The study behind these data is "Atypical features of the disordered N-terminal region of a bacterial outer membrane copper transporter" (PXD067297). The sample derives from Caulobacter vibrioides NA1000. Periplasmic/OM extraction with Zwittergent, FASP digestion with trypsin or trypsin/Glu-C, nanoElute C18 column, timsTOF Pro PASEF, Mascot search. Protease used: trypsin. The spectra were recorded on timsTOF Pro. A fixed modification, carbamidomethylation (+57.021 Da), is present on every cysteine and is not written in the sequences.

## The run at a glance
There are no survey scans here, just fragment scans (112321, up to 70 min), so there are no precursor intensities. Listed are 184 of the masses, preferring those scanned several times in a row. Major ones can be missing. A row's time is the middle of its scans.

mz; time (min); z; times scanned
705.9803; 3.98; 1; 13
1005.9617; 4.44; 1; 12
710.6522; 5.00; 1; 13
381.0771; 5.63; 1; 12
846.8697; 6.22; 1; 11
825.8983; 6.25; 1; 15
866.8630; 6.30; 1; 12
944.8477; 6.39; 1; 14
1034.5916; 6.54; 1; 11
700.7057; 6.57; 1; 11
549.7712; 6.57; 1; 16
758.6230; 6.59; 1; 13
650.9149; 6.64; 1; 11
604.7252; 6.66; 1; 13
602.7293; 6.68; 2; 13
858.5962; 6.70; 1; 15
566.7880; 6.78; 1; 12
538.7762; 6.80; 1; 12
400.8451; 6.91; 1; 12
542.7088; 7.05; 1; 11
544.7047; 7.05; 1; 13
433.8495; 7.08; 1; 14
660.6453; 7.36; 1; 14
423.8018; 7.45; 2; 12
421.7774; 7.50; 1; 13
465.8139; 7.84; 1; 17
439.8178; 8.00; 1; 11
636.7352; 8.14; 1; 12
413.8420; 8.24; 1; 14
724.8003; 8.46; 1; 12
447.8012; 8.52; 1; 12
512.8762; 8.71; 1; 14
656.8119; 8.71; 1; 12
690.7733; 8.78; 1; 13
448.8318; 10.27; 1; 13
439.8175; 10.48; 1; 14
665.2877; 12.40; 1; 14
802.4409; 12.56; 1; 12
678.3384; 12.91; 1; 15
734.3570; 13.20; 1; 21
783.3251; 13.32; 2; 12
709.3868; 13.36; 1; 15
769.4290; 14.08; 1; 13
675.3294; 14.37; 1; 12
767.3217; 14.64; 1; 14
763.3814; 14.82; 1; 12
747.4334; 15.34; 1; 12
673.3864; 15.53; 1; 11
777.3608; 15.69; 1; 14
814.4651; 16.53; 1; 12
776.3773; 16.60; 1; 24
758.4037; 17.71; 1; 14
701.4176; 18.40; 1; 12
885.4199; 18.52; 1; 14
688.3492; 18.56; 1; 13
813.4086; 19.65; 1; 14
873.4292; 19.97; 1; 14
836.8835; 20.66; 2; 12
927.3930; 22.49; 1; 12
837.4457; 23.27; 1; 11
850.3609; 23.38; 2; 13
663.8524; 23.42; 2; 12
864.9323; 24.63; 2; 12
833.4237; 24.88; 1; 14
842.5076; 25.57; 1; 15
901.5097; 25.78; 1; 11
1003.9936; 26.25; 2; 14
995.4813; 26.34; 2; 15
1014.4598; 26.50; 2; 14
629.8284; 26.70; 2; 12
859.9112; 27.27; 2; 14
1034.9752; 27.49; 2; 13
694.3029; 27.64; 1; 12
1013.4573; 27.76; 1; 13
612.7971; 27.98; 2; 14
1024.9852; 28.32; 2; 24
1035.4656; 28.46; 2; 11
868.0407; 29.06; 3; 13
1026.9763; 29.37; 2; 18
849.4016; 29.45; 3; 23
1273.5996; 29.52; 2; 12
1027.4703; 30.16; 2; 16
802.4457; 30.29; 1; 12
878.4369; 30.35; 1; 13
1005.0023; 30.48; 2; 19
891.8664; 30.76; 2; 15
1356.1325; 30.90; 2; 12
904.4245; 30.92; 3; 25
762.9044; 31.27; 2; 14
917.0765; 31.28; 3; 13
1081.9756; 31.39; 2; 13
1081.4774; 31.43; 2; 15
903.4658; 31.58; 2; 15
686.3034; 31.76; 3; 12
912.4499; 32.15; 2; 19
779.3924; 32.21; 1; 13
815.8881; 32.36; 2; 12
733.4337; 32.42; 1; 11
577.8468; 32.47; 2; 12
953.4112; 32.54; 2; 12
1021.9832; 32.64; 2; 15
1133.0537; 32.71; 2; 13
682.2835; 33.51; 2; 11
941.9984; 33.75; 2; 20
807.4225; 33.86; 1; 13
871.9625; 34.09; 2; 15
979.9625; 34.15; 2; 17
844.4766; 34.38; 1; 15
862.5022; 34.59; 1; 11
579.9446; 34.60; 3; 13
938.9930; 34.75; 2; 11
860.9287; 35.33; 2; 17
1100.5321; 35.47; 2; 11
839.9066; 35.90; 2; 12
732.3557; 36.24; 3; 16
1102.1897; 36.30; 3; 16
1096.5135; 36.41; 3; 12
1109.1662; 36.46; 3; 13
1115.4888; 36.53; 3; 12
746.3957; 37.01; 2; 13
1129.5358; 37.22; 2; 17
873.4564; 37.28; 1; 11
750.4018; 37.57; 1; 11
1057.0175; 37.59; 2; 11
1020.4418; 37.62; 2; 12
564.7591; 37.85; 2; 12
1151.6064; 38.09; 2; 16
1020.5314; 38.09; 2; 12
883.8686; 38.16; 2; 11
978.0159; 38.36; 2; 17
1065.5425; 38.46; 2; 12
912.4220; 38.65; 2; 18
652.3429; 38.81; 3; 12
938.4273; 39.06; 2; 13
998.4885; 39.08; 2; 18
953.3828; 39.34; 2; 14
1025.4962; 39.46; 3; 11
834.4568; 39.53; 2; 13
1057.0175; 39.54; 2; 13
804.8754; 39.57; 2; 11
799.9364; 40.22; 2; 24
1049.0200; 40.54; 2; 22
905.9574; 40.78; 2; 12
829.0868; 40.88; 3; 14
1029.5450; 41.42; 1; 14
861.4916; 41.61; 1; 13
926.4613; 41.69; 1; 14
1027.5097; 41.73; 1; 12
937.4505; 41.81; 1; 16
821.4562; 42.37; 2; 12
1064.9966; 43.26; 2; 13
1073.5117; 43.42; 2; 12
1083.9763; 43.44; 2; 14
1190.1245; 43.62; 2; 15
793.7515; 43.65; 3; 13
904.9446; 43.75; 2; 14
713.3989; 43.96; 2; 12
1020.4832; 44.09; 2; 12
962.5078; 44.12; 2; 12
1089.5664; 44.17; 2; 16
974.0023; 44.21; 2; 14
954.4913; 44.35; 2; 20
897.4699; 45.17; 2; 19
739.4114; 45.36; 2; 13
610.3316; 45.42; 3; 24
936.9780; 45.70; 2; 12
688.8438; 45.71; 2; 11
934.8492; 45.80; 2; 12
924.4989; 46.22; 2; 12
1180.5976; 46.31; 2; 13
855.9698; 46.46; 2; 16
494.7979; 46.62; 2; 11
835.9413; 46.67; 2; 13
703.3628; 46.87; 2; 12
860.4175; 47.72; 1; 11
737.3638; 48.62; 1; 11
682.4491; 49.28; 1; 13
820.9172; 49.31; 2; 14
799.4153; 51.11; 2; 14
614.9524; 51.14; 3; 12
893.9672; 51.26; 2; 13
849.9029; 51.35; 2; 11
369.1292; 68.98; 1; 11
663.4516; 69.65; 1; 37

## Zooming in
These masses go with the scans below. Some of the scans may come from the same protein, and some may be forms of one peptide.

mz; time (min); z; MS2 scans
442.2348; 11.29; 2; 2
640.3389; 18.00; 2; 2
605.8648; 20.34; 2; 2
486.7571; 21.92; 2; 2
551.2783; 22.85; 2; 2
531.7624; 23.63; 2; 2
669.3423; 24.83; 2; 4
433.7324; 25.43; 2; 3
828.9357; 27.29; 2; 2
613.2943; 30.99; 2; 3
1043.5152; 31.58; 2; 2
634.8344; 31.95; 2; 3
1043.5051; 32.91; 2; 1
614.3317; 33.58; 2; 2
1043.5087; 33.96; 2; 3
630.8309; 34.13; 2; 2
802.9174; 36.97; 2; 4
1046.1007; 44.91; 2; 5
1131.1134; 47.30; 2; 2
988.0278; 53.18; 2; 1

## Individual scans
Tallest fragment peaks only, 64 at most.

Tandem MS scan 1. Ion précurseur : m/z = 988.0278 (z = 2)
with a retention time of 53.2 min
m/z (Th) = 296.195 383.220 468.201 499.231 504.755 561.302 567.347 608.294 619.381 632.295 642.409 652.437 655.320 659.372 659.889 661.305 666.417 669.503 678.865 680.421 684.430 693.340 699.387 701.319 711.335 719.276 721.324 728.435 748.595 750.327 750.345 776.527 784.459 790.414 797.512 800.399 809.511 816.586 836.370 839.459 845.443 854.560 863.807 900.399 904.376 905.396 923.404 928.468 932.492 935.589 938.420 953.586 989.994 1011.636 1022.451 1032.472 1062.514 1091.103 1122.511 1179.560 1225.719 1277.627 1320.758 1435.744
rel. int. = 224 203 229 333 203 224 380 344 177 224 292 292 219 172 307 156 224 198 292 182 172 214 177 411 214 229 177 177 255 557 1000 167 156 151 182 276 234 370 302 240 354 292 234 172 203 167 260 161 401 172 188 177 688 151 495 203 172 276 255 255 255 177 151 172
Best candidate: IIGITSIVGVTGNPGQTNYA - strong, 85%
Labelled peaks:
- 468.201: y4
- 567.347: b6-18
- 680.421: b7-18
- 750.345: y7
- 797.512: b8
- 904.376: y9-17
- 935.589: b10-18
- 953.586: b10
- 1022.451: y10
- 1225.719: b13
- 1277.627: y13

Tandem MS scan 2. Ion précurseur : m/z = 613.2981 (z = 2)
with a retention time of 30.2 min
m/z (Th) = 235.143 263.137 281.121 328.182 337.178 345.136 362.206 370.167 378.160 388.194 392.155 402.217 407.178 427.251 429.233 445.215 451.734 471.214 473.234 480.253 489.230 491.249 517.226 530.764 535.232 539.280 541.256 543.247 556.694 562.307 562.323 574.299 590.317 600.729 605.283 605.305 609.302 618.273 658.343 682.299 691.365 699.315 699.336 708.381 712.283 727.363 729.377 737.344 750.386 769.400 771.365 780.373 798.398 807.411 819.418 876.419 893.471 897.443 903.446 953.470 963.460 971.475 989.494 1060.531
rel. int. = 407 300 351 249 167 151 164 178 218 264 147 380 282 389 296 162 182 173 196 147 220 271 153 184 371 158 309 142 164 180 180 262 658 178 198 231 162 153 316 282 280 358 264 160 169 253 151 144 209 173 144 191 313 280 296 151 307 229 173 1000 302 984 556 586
Best candidate: VYVDLTQTSAE - very strong, 98%
Labelled peaks:
- 235.143: a2
- 263.137: b2
- 362.206: b3
- 407.178: y4
- 429.233: int. VDLT
- 491.249: int. YVDL
- 517.226: y5-18
- 535.232: y5
- 562.323: a5
- 590.317: b5
- 618.273: y6-18
- 691.365: b6
- 819.418: b7
- 903.446: b8-17
- 963.460: y9
- 989.494: b9-18
- 1060.531: b10-18

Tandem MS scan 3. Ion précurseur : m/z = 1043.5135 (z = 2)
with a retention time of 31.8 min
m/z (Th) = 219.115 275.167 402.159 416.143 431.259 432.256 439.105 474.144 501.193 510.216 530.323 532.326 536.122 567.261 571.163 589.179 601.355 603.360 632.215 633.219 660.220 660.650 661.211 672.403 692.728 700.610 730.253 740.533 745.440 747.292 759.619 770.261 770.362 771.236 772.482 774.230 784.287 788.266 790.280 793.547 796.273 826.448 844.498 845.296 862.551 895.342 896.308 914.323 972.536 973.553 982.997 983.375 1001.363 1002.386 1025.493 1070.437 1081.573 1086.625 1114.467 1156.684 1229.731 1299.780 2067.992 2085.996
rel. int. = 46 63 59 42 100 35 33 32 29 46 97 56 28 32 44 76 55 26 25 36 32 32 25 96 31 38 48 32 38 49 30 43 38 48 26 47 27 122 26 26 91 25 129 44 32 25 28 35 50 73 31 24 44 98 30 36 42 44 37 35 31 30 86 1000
Best candidate: Q(deam)DNDDAQAAALQTAAAVGVQK - moderate, 75% / QDN(deam)DDAQAAALQTAAAVGVQK - very weak, 10%
Labelled peaks (best match):
- 275.167: y2
- 416.143: int. NDDA
- 431.259: y4
- 474.144: b4
- 530.323: y5
- 571.163: b5-18
- 589.179: b5
- 601.355: y6
- 632.215: a6
- 660.220: b6
- 672.403: y7
- 770.261: b7-18
- 771.236: b7-17
- 788.266: b7
- 844.498: y9
- 972.536: y10
- 983.375: b10-18
- 1001.363: b10
- 1114.467: b11
- 1156.684: y12
- 2085.996: parent

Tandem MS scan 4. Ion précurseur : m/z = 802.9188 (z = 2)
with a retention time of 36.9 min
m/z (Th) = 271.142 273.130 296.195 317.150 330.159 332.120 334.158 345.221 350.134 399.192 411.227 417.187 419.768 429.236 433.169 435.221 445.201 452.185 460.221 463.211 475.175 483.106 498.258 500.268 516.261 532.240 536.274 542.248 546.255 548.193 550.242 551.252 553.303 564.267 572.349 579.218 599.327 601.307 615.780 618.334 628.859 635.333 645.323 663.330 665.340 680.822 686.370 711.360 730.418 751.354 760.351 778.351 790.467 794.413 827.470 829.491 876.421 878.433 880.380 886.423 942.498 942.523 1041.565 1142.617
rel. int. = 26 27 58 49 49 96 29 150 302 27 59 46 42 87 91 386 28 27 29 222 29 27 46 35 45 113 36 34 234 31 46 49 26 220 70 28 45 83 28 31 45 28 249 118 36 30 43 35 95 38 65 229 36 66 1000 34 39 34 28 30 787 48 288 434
Best candidate: FSDITVDPGTGAVGLR - very strong, 99%
Labelled peaks:
- 332.120: b3-18
- 345.221: y3
- 350.134: b3
- 429.236: int. DITV
- 435.221: a4
- 445.201: b4-18
- 463.211: b4
- 546.255: b5-18
- 564.267: b5
- 572.349: y6
- 645.323: b6-18
- 663.330: b6
- 730.418: y8
- 760.351: b7-18
- 778.351: b7
- 794.413: parent-17(2+)
- 827.470: y9
- 942.498: y10
- 1041.565: y11
- 1142.617: y12

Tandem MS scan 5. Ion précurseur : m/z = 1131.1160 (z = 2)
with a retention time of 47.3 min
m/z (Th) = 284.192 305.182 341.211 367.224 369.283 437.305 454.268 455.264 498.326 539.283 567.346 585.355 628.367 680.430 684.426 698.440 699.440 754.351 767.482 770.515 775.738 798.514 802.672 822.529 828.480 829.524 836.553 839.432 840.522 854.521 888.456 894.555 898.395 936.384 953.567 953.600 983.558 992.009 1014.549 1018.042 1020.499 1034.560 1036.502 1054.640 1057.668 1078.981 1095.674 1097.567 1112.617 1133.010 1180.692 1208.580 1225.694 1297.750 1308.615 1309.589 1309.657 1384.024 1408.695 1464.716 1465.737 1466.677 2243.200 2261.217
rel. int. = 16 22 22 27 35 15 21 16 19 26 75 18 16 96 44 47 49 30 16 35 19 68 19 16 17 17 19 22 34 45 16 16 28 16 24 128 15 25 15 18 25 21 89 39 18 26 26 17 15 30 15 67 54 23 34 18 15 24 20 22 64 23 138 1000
Compared with scan 1, the neutral mass is about 286.18 Da heavier. Recurring here: that scan's b10 and b13. Shifted by that mass: that scan's y7 to 1036.502 (y10 here), y10 to 1308.615 (y13 here).
Best candidate: IIGITSIVGVTGNPGQTNYAASK - very strong, 99%
Labelled peaks:
- 284.192: b3
- 305.182: y3
- 498.326: b5
- 539.283: y5
- 567.346: b6-18
- 585.355: b6
- 680.430: b7-18
- 698.440: b7
- 854.521: b9
- 953.600: b10
- 1018.042: y21(2+)
- 1036.502: y10
- 1054.640: b11
- 1225.694: b13
- 1308.615: y13
- 1464.716: y15
- 2261.217: parent

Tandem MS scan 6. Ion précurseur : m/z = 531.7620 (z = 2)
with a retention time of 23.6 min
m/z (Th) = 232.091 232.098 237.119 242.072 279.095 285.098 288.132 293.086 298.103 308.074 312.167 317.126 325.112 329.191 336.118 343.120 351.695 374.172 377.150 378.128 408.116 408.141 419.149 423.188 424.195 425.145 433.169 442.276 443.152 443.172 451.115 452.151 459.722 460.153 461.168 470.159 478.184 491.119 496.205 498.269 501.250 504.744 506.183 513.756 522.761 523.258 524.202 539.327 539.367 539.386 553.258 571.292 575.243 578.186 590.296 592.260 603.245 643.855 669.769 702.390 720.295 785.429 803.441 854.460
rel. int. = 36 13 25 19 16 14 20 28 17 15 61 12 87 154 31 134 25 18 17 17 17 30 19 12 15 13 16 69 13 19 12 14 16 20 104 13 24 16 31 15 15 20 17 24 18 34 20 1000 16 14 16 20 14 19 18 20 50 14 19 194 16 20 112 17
Best candidate: DGSTYPIPGR - very strong, 99%
Labelled peaks:
- 232.091: a3
- 312.167: y3-17
- 329.191: y3
- 343.120: b4-18
- 351.695: y6(2+)
- 442.276: y4
- 496.205: a5
- 506.183: b5-18
- 522.761: parent-18(2+)
- 524.202: b5
- 539.327: y5
- 603.245: b6-18
- 702.390: y6
- 785.429: y7-18
- 803.441: y7

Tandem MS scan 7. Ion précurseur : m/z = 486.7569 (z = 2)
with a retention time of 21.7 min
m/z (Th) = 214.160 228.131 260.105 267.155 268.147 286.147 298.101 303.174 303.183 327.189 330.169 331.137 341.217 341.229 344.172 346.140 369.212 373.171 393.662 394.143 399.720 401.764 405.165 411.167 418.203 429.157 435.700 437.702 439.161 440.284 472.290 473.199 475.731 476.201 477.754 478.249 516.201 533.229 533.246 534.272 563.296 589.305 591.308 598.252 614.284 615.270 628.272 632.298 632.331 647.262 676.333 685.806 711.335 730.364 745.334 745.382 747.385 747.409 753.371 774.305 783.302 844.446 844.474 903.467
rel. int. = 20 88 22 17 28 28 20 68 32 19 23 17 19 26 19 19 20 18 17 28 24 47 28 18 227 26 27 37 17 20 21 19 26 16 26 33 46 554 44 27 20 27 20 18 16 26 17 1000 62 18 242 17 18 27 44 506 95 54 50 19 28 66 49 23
Best candidate: GAVLVDDAGR - very strong, 99%
Labelled peaks:
- 228.131: b3
- 286.147: y3-17
- 303.174: y3
- 341.217: b4
- 418.203: y4
- 440.284: b5
- 477.754: parent-18(2+)
- 478.249: parent-17(2+)
- 516.201: y5-17
- 533.229: y5
- 614.284: y6-18
- 615.270: y6-17
- 632.298: y6
- 745.382: y7
- 844.446: y8

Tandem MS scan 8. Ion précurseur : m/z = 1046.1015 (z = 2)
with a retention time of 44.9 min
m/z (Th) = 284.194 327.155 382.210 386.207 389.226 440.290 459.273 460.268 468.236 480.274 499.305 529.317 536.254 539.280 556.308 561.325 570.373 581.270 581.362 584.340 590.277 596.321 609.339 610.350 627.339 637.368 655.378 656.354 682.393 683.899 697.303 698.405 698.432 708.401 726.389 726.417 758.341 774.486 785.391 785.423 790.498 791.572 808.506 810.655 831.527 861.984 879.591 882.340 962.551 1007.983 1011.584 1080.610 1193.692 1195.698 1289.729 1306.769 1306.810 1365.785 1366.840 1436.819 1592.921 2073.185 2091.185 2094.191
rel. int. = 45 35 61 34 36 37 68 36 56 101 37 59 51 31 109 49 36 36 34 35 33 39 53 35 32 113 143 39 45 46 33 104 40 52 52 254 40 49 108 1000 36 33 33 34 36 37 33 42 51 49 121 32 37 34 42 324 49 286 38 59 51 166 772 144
Best candidate: AVLSQGVAPSGILIPQTAVNR - strong, 90%
Labelled peaks:
- 284.194: b3
- 459.273: y4
- 539.280: b6-17
- 556.308: b6
- 581.362: int. PSGILI
- 637.368: b7-18
- 655.378: b7
- 708.401: b8-18
- 726.417: b8
- 785.423: y7
- 1011.584: y9
- 1080.610: b12
- 1193.692: b13
- 1289.729: b14-17
- 1306.769: b14
- 1365.785: y13
- 1436.819: y14
- 1592.921: y16
- 2091.185: parent

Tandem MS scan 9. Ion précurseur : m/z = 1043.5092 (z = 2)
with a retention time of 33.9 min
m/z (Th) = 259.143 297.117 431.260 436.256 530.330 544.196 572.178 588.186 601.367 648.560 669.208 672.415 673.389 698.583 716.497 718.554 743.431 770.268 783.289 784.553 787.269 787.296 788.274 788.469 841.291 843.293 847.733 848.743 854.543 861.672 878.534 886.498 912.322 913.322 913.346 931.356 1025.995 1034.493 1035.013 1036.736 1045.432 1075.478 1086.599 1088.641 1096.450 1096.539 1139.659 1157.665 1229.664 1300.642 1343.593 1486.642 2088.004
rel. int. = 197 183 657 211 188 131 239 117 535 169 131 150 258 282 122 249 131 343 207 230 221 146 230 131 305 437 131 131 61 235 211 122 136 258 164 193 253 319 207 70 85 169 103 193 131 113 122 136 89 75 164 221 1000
Best candidate: QDNDDAQAAALQ(deam)TAAAVGVQK - moderate, 65% / QDNDDAQAAALQTAAAVGVQK with an M+1 precursor - very weak, 10% / QDNDDAQ(deam)AAALQTAAAVGVQK - very weak, 5%
Labelled peaks (best match):
- 431.260: y4
- 530.330: y5
- 588.186: b5
- 601.367: y6
- 672.415: y7
- 743.431: y8
- 770.268: b7-17
- 787.296: b7
- 841.291: b8-17
- 912.322: b9-17
- 1034.493: parent-18(2+)
- 1035.013: parent-17(2+)
- 1086.599: y11
- 1096.450: b11-17
- 1139.659: y12-18
- 1157.665: y12
- 1343.593: b13

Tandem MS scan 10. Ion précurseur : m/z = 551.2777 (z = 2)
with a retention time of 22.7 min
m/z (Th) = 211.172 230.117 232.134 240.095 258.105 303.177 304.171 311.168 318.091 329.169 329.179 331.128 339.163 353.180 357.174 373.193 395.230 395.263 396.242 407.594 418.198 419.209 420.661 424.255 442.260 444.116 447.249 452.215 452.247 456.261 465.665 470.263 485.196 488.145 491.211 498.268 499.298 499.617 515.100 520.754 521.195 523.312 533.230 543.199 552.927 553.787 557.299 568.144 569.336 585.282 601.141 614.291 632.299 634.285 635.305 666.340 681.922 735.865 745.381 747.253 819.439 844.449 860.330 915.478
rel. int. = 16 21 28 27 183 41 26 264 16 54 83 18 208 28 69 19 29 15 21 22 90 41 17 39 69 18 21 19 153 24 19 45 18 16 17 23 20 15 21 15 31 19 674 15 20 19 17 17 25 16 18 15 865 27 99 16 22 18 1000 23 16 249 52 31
Relative to scan 7, the neutral mass is about 129.04 Da heavier. Recurring here: scan 7's y3, y4, y5, y6, y7 and y8. Shifted by that mass: that scan's b3 to 357.174 (b4 here), b4 to 470.263 (b5 here), b5 to 569.336 (b6 here).
Best candidate: EGAVLVDDAGR - very strong, 99%
Labelled peaks:
- 230.117: a3
- 240.095: b3-18
- 258.105: b3
- 303.177: y3
- 329.179: a4
- 339.163: b4-18
- 357.174: b4
- 373.193: y7(2+)
- 418.198: y4
- 452.247: b5-18
- 470.263: b5
- 533.230: y5
- 569.336: b6
- 614.291: y6-18
- 632.299: y6
- 666.340: b7-18
- 745.381: y7
- 844.449: y8
- 915.478: y9

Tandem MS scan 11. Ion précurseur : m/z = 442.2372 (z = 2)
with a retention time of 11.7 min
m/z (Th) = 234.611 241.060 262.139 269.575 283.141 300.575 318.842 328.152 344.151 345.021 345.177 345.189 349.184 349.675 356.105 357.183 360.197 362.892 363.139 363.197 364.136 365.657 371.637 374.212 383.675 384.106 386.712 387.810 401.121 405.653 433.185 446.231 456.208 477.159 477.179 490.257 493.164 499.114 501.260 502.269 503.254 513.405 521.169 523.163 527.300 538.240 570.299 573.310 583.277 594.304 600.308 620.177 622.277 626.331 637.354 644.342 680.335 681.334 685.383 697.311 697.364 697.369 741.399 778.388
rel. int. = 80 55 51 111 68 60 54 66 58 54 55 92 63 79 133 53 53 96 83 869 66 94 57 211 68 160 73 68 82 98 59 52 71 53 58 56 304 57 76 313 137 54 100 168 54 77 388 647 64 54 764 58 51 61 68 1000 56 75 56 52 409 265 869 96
Best candidate: AAPAAQAQR - very strong, 99%
Labelled peaks:
- 357.183: y3-17
- 374.212: y3
- 502.269: y4
- 573.310: y5
- 644.342: y6
- 741.399: y7

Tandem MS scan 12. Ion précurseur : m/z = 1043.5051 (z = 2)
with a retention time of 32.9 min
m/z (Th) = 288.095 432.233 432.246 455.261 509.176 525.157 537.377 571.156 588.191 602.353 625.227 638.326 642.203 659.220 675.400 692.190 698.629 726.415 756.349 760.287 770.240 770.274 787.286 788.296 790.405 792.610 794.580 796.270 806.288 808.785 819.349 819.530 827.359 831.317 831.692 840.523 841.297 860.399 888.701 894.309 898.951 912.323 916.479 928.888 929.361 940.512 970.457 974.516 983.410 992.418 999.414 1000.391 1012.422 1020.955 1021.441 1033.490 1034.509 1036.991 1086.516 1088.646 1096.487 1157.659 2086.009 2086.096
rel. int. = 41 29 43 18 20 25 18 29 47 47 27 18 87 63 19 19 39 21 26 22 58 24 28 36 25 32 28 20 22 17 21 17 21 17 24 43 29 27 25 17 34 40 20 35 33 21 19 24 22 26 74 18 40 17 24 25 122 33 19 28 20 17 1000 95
Best candidate: QDNDDAQAAALQTAAAVGVQ(deam)K - moderate, 80%
Labelled peaks:
- 432.246: y4
- 588.191: b5
- 602.353: y6
- 642.203: b6-17
- 787.286: b7
- 841.297: b8-17
- 929.361: b9
- 1000.391: b10
- 1034.509: parent-18(2+)
- 1157.659: y12
- 2086.009: parent

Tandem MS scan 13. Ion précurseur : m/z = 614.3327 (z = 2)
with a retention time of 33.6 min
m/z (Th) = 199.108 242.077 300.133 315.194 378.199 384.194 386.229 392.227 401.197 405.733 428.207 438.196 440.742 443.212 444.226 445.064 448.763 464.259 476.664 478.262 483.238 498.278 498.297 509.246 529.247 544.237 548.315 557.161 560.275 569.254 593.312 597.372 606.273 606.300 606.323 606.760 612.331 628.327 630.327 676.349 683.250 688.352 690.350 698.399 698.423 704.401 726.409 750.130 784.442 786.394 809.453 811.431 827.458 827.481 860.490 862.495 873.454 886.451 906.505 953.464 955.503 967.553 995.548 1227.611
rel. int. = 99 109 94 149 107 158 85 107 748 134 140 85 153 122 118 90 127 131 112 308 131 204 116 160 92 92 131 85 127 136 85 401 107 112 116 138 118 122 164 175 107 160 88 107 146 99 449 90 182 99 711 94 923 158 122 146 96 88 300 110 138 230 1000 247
Best candidate: RLDLVETPAVD - very strong, 99%
Labelled peaks:
- 199.108: int. TP
- 401.197: y4
- 498.278: b9(2+)
- 498.297: b4
- 597.372: b5
- 726.409: b6
- 809.453: b7-18
- 827.458: b7
- 906.505: b8-18
- 967.553: a9
- 995.548: b9

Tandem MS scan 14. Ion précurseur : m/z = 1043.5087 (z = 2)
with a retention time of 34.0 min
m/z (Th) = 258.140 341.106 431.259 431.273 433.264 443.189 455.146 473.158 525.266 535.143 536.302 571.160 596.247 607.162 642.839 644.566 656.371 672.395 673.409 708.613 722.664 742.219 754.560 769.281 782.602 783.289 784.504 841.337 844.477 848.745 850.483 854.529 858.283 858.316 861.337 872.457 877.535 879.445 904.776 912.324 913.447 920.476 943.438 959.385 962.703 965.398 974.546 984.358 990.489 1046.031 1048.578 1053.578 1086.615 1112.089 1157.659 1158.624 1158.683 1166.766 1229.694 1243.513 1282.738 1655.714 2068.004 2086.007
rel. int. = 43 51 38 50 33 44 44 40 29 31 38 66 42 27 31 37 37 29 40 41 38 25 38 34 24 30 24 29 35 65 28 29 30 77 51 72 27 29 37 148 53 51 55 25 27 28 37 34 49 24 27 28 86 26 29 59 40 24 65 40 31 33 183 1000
Best candidate: QDNDDAQAAALQ(deam)TAAAVGVQK - moderate, 80%
Labelled peaks:
- 258.140: y2-17
- 341.106: b3-17
- 431.259: y4
- 455.146: b4-18
- 473.158: b4
- 571.160: b5-17
- 672.395: y7
- 769.281: b7-18
- 844.477: y9
- 858.316: b8
- 912.324: b9-17
- 913.447: y19-17(2+)
- 1086.615: y11
- 1157.659: y12
- 1655.714: b17

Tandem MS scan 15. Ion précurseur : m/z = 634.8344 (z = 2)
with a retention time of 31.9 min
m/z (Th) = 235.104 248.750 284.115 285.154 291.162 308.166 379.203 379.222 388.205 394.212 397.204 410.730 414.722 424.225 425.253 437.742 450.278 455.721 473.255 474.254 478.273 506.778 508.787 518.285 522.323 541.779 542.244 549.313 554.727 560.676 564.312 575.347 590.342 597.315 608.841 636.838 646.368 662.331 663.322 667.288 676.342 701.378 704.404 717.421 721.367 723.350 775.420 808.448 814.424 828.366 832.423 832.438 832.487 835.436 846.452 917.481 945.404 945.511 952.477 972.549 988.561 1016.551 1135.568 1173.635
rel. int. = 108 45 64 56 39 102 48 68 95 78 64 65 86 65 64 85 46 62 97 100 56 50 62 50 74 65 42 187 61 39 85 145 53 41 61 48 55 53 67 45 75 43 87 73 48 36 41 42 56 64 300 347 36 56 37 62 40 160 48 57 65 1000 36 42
Best candidate: AVAVHAPADLAYA - very strong, 98%
Labelled peaks:
- 397.204: int. PADL
- 455.721: y9-18(2+)
- 473.255: b10(2+)
- 478.273: b5
- 508.787: b11(2+)
- 549.313: b6
- 646.368: b7
- 814.424: b9-18
- 832.438: b9
- 945.511: b10
- 988.561: a11
- 1016.551: b11

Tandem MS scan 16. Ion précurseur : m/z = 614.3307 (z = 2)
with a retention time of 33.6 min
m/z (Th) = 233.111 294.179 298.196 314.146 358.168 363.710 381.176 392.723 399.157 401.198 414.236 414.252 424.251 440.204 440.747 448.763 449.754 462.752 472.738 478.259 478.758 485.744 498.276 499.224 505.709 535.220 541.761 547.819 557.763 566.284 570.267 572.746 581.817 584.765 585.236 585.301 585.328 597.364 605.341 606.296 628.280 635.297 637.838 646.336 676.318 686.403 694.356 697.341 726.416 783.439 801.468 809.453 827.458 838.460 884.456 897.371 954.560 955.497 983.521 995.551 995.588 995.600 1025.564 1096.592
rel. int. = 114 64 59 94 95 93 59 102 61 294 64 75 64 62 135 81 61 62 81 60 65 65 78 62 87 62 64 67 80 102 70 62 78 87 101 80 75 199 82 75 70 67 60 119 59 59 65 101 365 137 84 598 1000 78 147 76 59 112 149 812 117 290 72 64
Same precursor as scan 13 and at about the same time. The peaks in common include that scan's b5, b6, b7, b9, b9(2+) and y4.
Best candidate: RLDLVETPAVD - strong, 95%
Labelled peaks:
- 233.111: y2
- 363.710: b6(2+)
- 401.198: y4
- 414.236: b7(2+)
- 498.276: b9(2+)
- 547.819: b10(2+)
- 597.364: b5
- 726.416: b6
- 809.453: b7-18
- 827.458: b7
- 995.551: b9

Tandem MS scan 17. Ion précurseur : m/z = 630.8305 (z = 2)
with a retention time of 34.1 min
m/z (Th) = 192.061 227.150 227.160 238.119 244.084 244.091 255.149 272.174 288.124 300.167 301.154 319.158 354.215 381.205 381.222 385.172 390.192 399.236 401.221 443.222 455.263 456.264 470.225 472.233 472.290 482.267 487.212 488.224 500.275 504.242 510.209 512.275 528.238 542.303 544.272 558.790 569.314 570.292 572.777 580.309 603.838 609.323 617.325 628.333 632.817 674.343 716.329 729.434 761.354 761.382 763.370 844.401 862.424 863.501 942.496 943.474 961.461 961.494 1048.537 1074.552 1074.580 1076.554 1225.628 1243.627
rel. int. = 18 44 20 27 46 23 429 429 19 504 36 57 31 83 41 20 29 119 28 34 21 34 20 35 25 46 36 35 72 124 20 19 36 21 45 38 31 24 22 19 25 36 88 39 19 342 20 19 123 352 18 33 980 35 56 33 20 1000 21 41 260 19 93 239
Best candidate: WLVTSGLNAGDK - very strong, 99%
Labelled peaks:
- 244.091: int. AGD
- 272.174: a2
- 300.167: b2
- 301.154: y3-18
- 319.158: y3
- 381.222: b3-18
- 390.192: y4
- 399.236: b3
- 482.267: b4-18
- 487.212: y5-17
- 504.242: y5
- 569.314: b5-18
- 617.325: y6
- 674.343: y7
- 761.382: y8
- 844.401: y9-18
- 862.424: y9
- 942.496: b9
- 943.474: y10-18
- 961.494: y10
- 1074.580: y11

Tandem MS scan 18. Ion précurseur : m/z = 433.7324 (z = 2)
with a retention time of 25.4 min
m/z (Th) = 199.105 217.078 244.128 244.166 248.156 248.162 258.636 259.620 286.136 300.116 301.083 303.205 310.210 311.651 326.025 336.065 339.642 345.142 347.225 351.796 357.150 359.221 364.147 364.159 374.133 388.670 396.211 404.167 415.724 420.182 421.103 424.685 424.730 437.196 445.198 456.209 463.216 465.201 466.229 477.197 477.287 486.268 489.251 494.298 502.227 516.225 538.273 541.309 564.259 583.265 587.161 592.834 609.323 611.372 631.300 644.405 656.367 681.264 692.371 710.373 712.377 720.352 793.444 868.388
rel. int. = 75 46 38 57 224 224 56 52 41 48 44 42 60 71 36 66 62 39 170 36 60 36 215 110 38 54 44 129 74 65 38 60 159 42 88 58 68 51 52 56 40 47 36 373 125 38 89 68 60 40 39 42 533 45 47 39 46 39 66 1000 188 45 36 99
Best candidate: GVTDFVTK - very strong, 99%
Labelled peaks:
- 248.162: y2
- 347.225: y3
- 396.211: y7-18(2+)
- 424.730: parent-18(2+)
- 463.216: int. VTDF
- 494.298: y4
- 502.227: b5-18
- 609.323: y5
- 692.371: y6-18
- 710.373: y6
- 720.352: b7

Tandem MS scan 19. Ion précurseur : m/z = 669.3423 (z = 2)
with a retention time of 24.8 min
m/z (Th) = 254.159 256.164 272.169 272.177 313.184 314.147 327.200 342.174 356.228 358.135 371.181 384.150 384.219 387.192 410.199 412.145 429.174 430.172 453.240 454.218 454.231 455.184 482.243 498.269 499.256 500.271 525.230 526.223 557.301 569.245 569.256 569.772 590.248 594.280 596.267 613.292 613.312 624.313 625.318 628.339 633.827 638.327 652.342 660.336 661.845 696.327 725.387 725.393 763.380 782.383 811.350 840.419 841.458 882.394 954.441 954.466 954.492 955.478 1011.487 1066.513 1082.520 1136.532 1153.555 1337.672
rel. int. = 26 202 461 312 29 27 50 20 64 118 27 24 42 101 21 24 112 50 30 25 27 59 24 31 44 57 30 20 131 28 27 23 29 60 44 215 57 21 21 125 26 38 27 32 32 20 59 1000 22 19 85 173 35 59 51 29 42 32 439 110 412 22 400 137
Best candidate: ALAAGNDPAGLDPR - very strong, 99%
Labelled peaks:
- 254.159: y2-18
- 256.164: b3
- 272.169: y2
- 313.184: int. LAAG
- 314.147: int. AAGN
- 327.200: b4
- 356.228: a5
- 358.135: int. AGND
- 384.150: int. GNDP
- 384.219: b5
- 387.192: y3
- 454.231: int. PAGLD
- 498.269: b6
- 557.301: y5
- 596.267: b7-17
- 613.292: b7
- 625.318: y13-17(2+)
- 628.339: y6
- 633.827: y13(2+)
- 660.336: parent-18(2+)
- 725.393: y7
- 763.380: b9-18
- 840.419: y8
- 954.466: y9
- 1011.487: y10
- 1066.513: b12
- 1082.520: y11
- 1136.532: y12-17
- 1153.555: y12
- 1337.672: parent

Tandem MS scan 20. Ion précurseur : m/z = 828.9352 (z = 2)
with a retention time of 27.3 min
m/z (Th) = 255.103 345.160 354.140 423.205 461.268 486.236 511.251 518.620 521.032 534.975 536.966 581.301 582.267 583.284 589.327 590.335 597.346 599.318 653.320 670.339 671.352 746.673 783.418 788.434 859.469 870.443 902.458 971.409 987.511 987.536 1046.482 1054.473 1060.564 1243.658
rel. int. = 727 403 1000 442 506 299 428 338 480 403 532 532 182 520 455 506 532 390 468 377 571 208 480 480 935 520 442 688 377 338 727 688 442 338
Best candidate: NSAAAALAQAQAQATAAK - strong, 90%
Labelled peaks:
- 461.268: y5
- 486.236: b6
- 581.301: b7-18
- 589.327: y6
- 599.318: b7
- 653.320: b8-17
- 670.339: b8
- 788.434: y8
- 859.469: y9
- 987.511: y10

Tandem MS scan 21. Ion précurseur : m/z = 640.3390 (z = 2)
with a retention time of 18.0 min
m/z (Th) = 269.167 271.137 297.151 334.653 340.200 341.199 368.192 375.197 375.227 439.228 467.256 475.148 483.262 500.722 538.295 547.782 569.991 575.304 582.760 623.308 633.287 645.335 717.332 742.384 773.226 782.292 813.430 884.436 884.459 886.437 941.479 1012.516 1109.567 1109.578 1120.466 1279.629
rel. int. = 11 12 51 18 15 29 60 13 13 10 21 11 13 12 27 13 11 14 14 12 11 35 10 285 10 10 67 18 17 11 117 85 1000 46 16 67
Best candidate: AVPAGAAPAAQAQ(deam)R - strong, 90% / AVPAGAAPAAQ(deam)AQR - very weak, 5%
Labelled peaks (best match):
- 368.192: int. PAAQ
- 375.197: y3
- 439.228: int. PAAQA
- 467.256: b6
- 538.295: b7
- 645.335: y6
- 742.384: y7
- 813.430: y8
- 884.459: y9
- 941.479: y10
- 1012.516: y11
- 1109.567: y12

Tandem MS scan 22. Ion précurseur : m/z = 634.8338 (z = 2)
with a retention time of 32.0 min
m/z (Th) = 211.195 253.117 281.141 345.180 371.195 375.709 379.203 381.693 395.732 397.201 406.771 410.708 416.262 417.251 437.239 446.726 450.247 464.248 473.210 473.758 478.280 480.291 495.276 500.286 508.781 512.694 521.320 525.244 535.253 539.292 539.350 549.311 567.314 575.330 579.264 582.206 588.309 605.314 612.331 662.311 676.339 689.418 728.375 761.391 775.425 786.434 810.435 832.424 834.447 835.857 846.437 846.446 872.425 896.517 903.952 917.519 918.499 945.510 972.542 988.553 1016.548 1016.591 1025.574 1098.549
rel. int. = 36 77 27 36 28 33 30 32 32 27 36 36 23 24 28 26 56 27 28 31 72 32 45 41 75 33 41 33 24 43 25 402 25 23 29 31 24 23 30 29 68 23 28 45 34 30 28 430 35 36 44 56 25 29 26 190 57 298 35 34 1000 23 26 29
The same precursor as scan 15 and at about the same time. The peaks in common include that scan's b5, b6, b9, b10, b11 and b11(2+).
Best candidate: AVAVHAPADLAYA - very strong, 98%
Labelled peaks:
- 253.117: y2
- 437.239: y4
- 464.248: b10-18(2+)
- 478.280: b5
- 508.781: b11(2+)
- 521.320: a6
- 549.311: b6
- 832.424: b9
- 917.519: a10
- 945.510: b10
- 988.553: a11
- 1016.548: b11
- 1098.549: y11

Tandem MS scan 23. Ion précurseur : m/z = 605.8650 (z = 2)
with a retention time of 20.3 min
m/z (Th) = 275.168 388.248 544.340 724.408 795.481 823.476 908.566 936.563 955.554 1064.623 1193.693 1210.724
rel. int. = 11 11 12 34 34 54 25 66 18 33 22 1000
Best candidate: VRPQVSGVIQK - very strong, 99%
Labelled peaks:
- 275.168: y2
- 388.248: y3
- 544.340: y5
- 724.408: b7
- 795.481: a8
- 823.476: b8
- 908.566: a9
- 936.563: b9
- 955.554: y9
- 1064.623: b10
- 1210.724: parent

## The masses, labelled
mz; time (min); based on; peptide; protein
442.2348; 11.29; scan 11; AAPAAQAQR; Periplasmic multidrug efflux lipoprotein (A0A0H3C5Q7)
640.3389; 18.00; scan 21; AVPAGAAPAAQAQ(deam)R (site uncertain); Periplasmic multidrug efflux lipoprotein (A0A0H3C5Q7)
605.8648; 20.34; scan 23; VRPQVSGVIQK; Periplasmic multidrug efflux lipoprotein (A0A0H3C5Q7)
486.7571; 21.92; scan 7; GAVLVDDAGR; Phosphatidylglycerophosphate synthase (A0A0H3C8X4)
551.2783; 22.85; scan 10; EGAVLVDDAGR; Phosphatidylglycerophosphate synthase (A0A0H3C8X4)
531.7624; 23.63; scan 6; DGSTYPIPGR; Periplasmic multidrug efflux lipoprotein (A0A0H3C5Q7)
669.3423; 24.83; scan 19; ALAAGNDPAGLDPR; Phosphatidylglycerophosphate synthase (A0A0H3C8X4)
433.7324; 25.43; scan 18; GVTDFVTK; Phosphatidylglycerophosphate synthase (A0A0H3C8X4)
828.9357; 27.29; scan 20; NSAAAALAQAQAQATAAK; Periplasmic multidrug efflux lipoprotein (A0A0H3C5Q7)
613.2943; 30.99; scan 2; VYVDLTQTSAE; Periplasmic multidrug efflux lipoprotein (A0A0H3C5Q7)
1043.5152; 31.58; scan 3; Q(deam)DNDDAQAAALQTAAAVGVQK (site uncertain); Periplasmic multidrug efflux lipoprotein (A0A0H3C5Q7)
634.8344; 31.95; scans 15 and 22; AVAVHAPADLAYA; Phosphatidylglycerophosphate synthase (A0A0H3C8X4)
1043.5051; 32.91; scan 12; QDNDDAQAAALQTAAAVGVQ(deam)K (uncertain); Periplasmic multidrug efflux lipoprotein (A0A0H3C5Q7), if the peptide is right
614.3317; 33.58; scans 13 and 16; RLDLVETPAVD; Phosphatidylglycerophosphate synthase (A0A0H3C8X4)
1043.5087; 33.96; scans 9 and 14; QDNDDAQAAALQ(deam)TAAAVGVQK (uncertain); Periplasmic multidrug efflux lipoprotein (A0A0H3C5Q7), if the peptide is right
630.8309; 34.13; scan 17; WLVTSGLNAGDK; Periplasmic multidrug efflux lipoprotein (A0A0H3C5Q7)
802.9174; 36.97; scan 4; FSDITVDPGTGAVGLR; Periplasmic multidrug efflux lipoprotein (A0A0H3C5Q7)
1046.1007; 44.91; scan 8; AVLSQGVAPSGILIPQTAVNR; Periplasmic multidrug efflux lipoprotein (A0A0H3C5Q7)
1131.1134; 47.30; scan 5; IIGITSIVGVTGNPGQTNYAASK; 3-oxoacyl-[acyl-carrier-protein] reductase (A0A0H3C8Q3)
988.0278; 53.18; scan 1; IIGITSIVGVTGNPGQTNYA; 3-oxoacyl-[acyl-carrier-protein] reductase (A0A0H3C8Q3)

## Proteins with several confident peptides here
- Scans 1 and 5: 2 peptides of 3-oxoacyl-[acyl-carrier-protein] reductase (CCNA_01747, A0A0H3C8Q3). These scans cover residues 135-157 of its 246 residues.
- Scans 2, 3, 4, 6, 8, 9, 11, 17, 20, 21 and 23: 10 peptides of Periplasmic multidrug efflux lipoprotein (CCNA_00851, A0A0H3C5Q7). These scans cover residues 70-80, 108-125, 143-163, 214-224, 251-260, 263-278, 296-316, 347-358 and 375-388 of its 388 residues. Scans 12 and 14 may belong here too.
- Scans 7, 10, 13, 15, 16, 18, 19 and 22: 6 peptides of Phosphatidylglycerophosphate synthase (CCNA_01217, A0A0H3C8X4). These scans cover residues 36-46, 72-95, 99-112 and 159-166 of its 375 residues.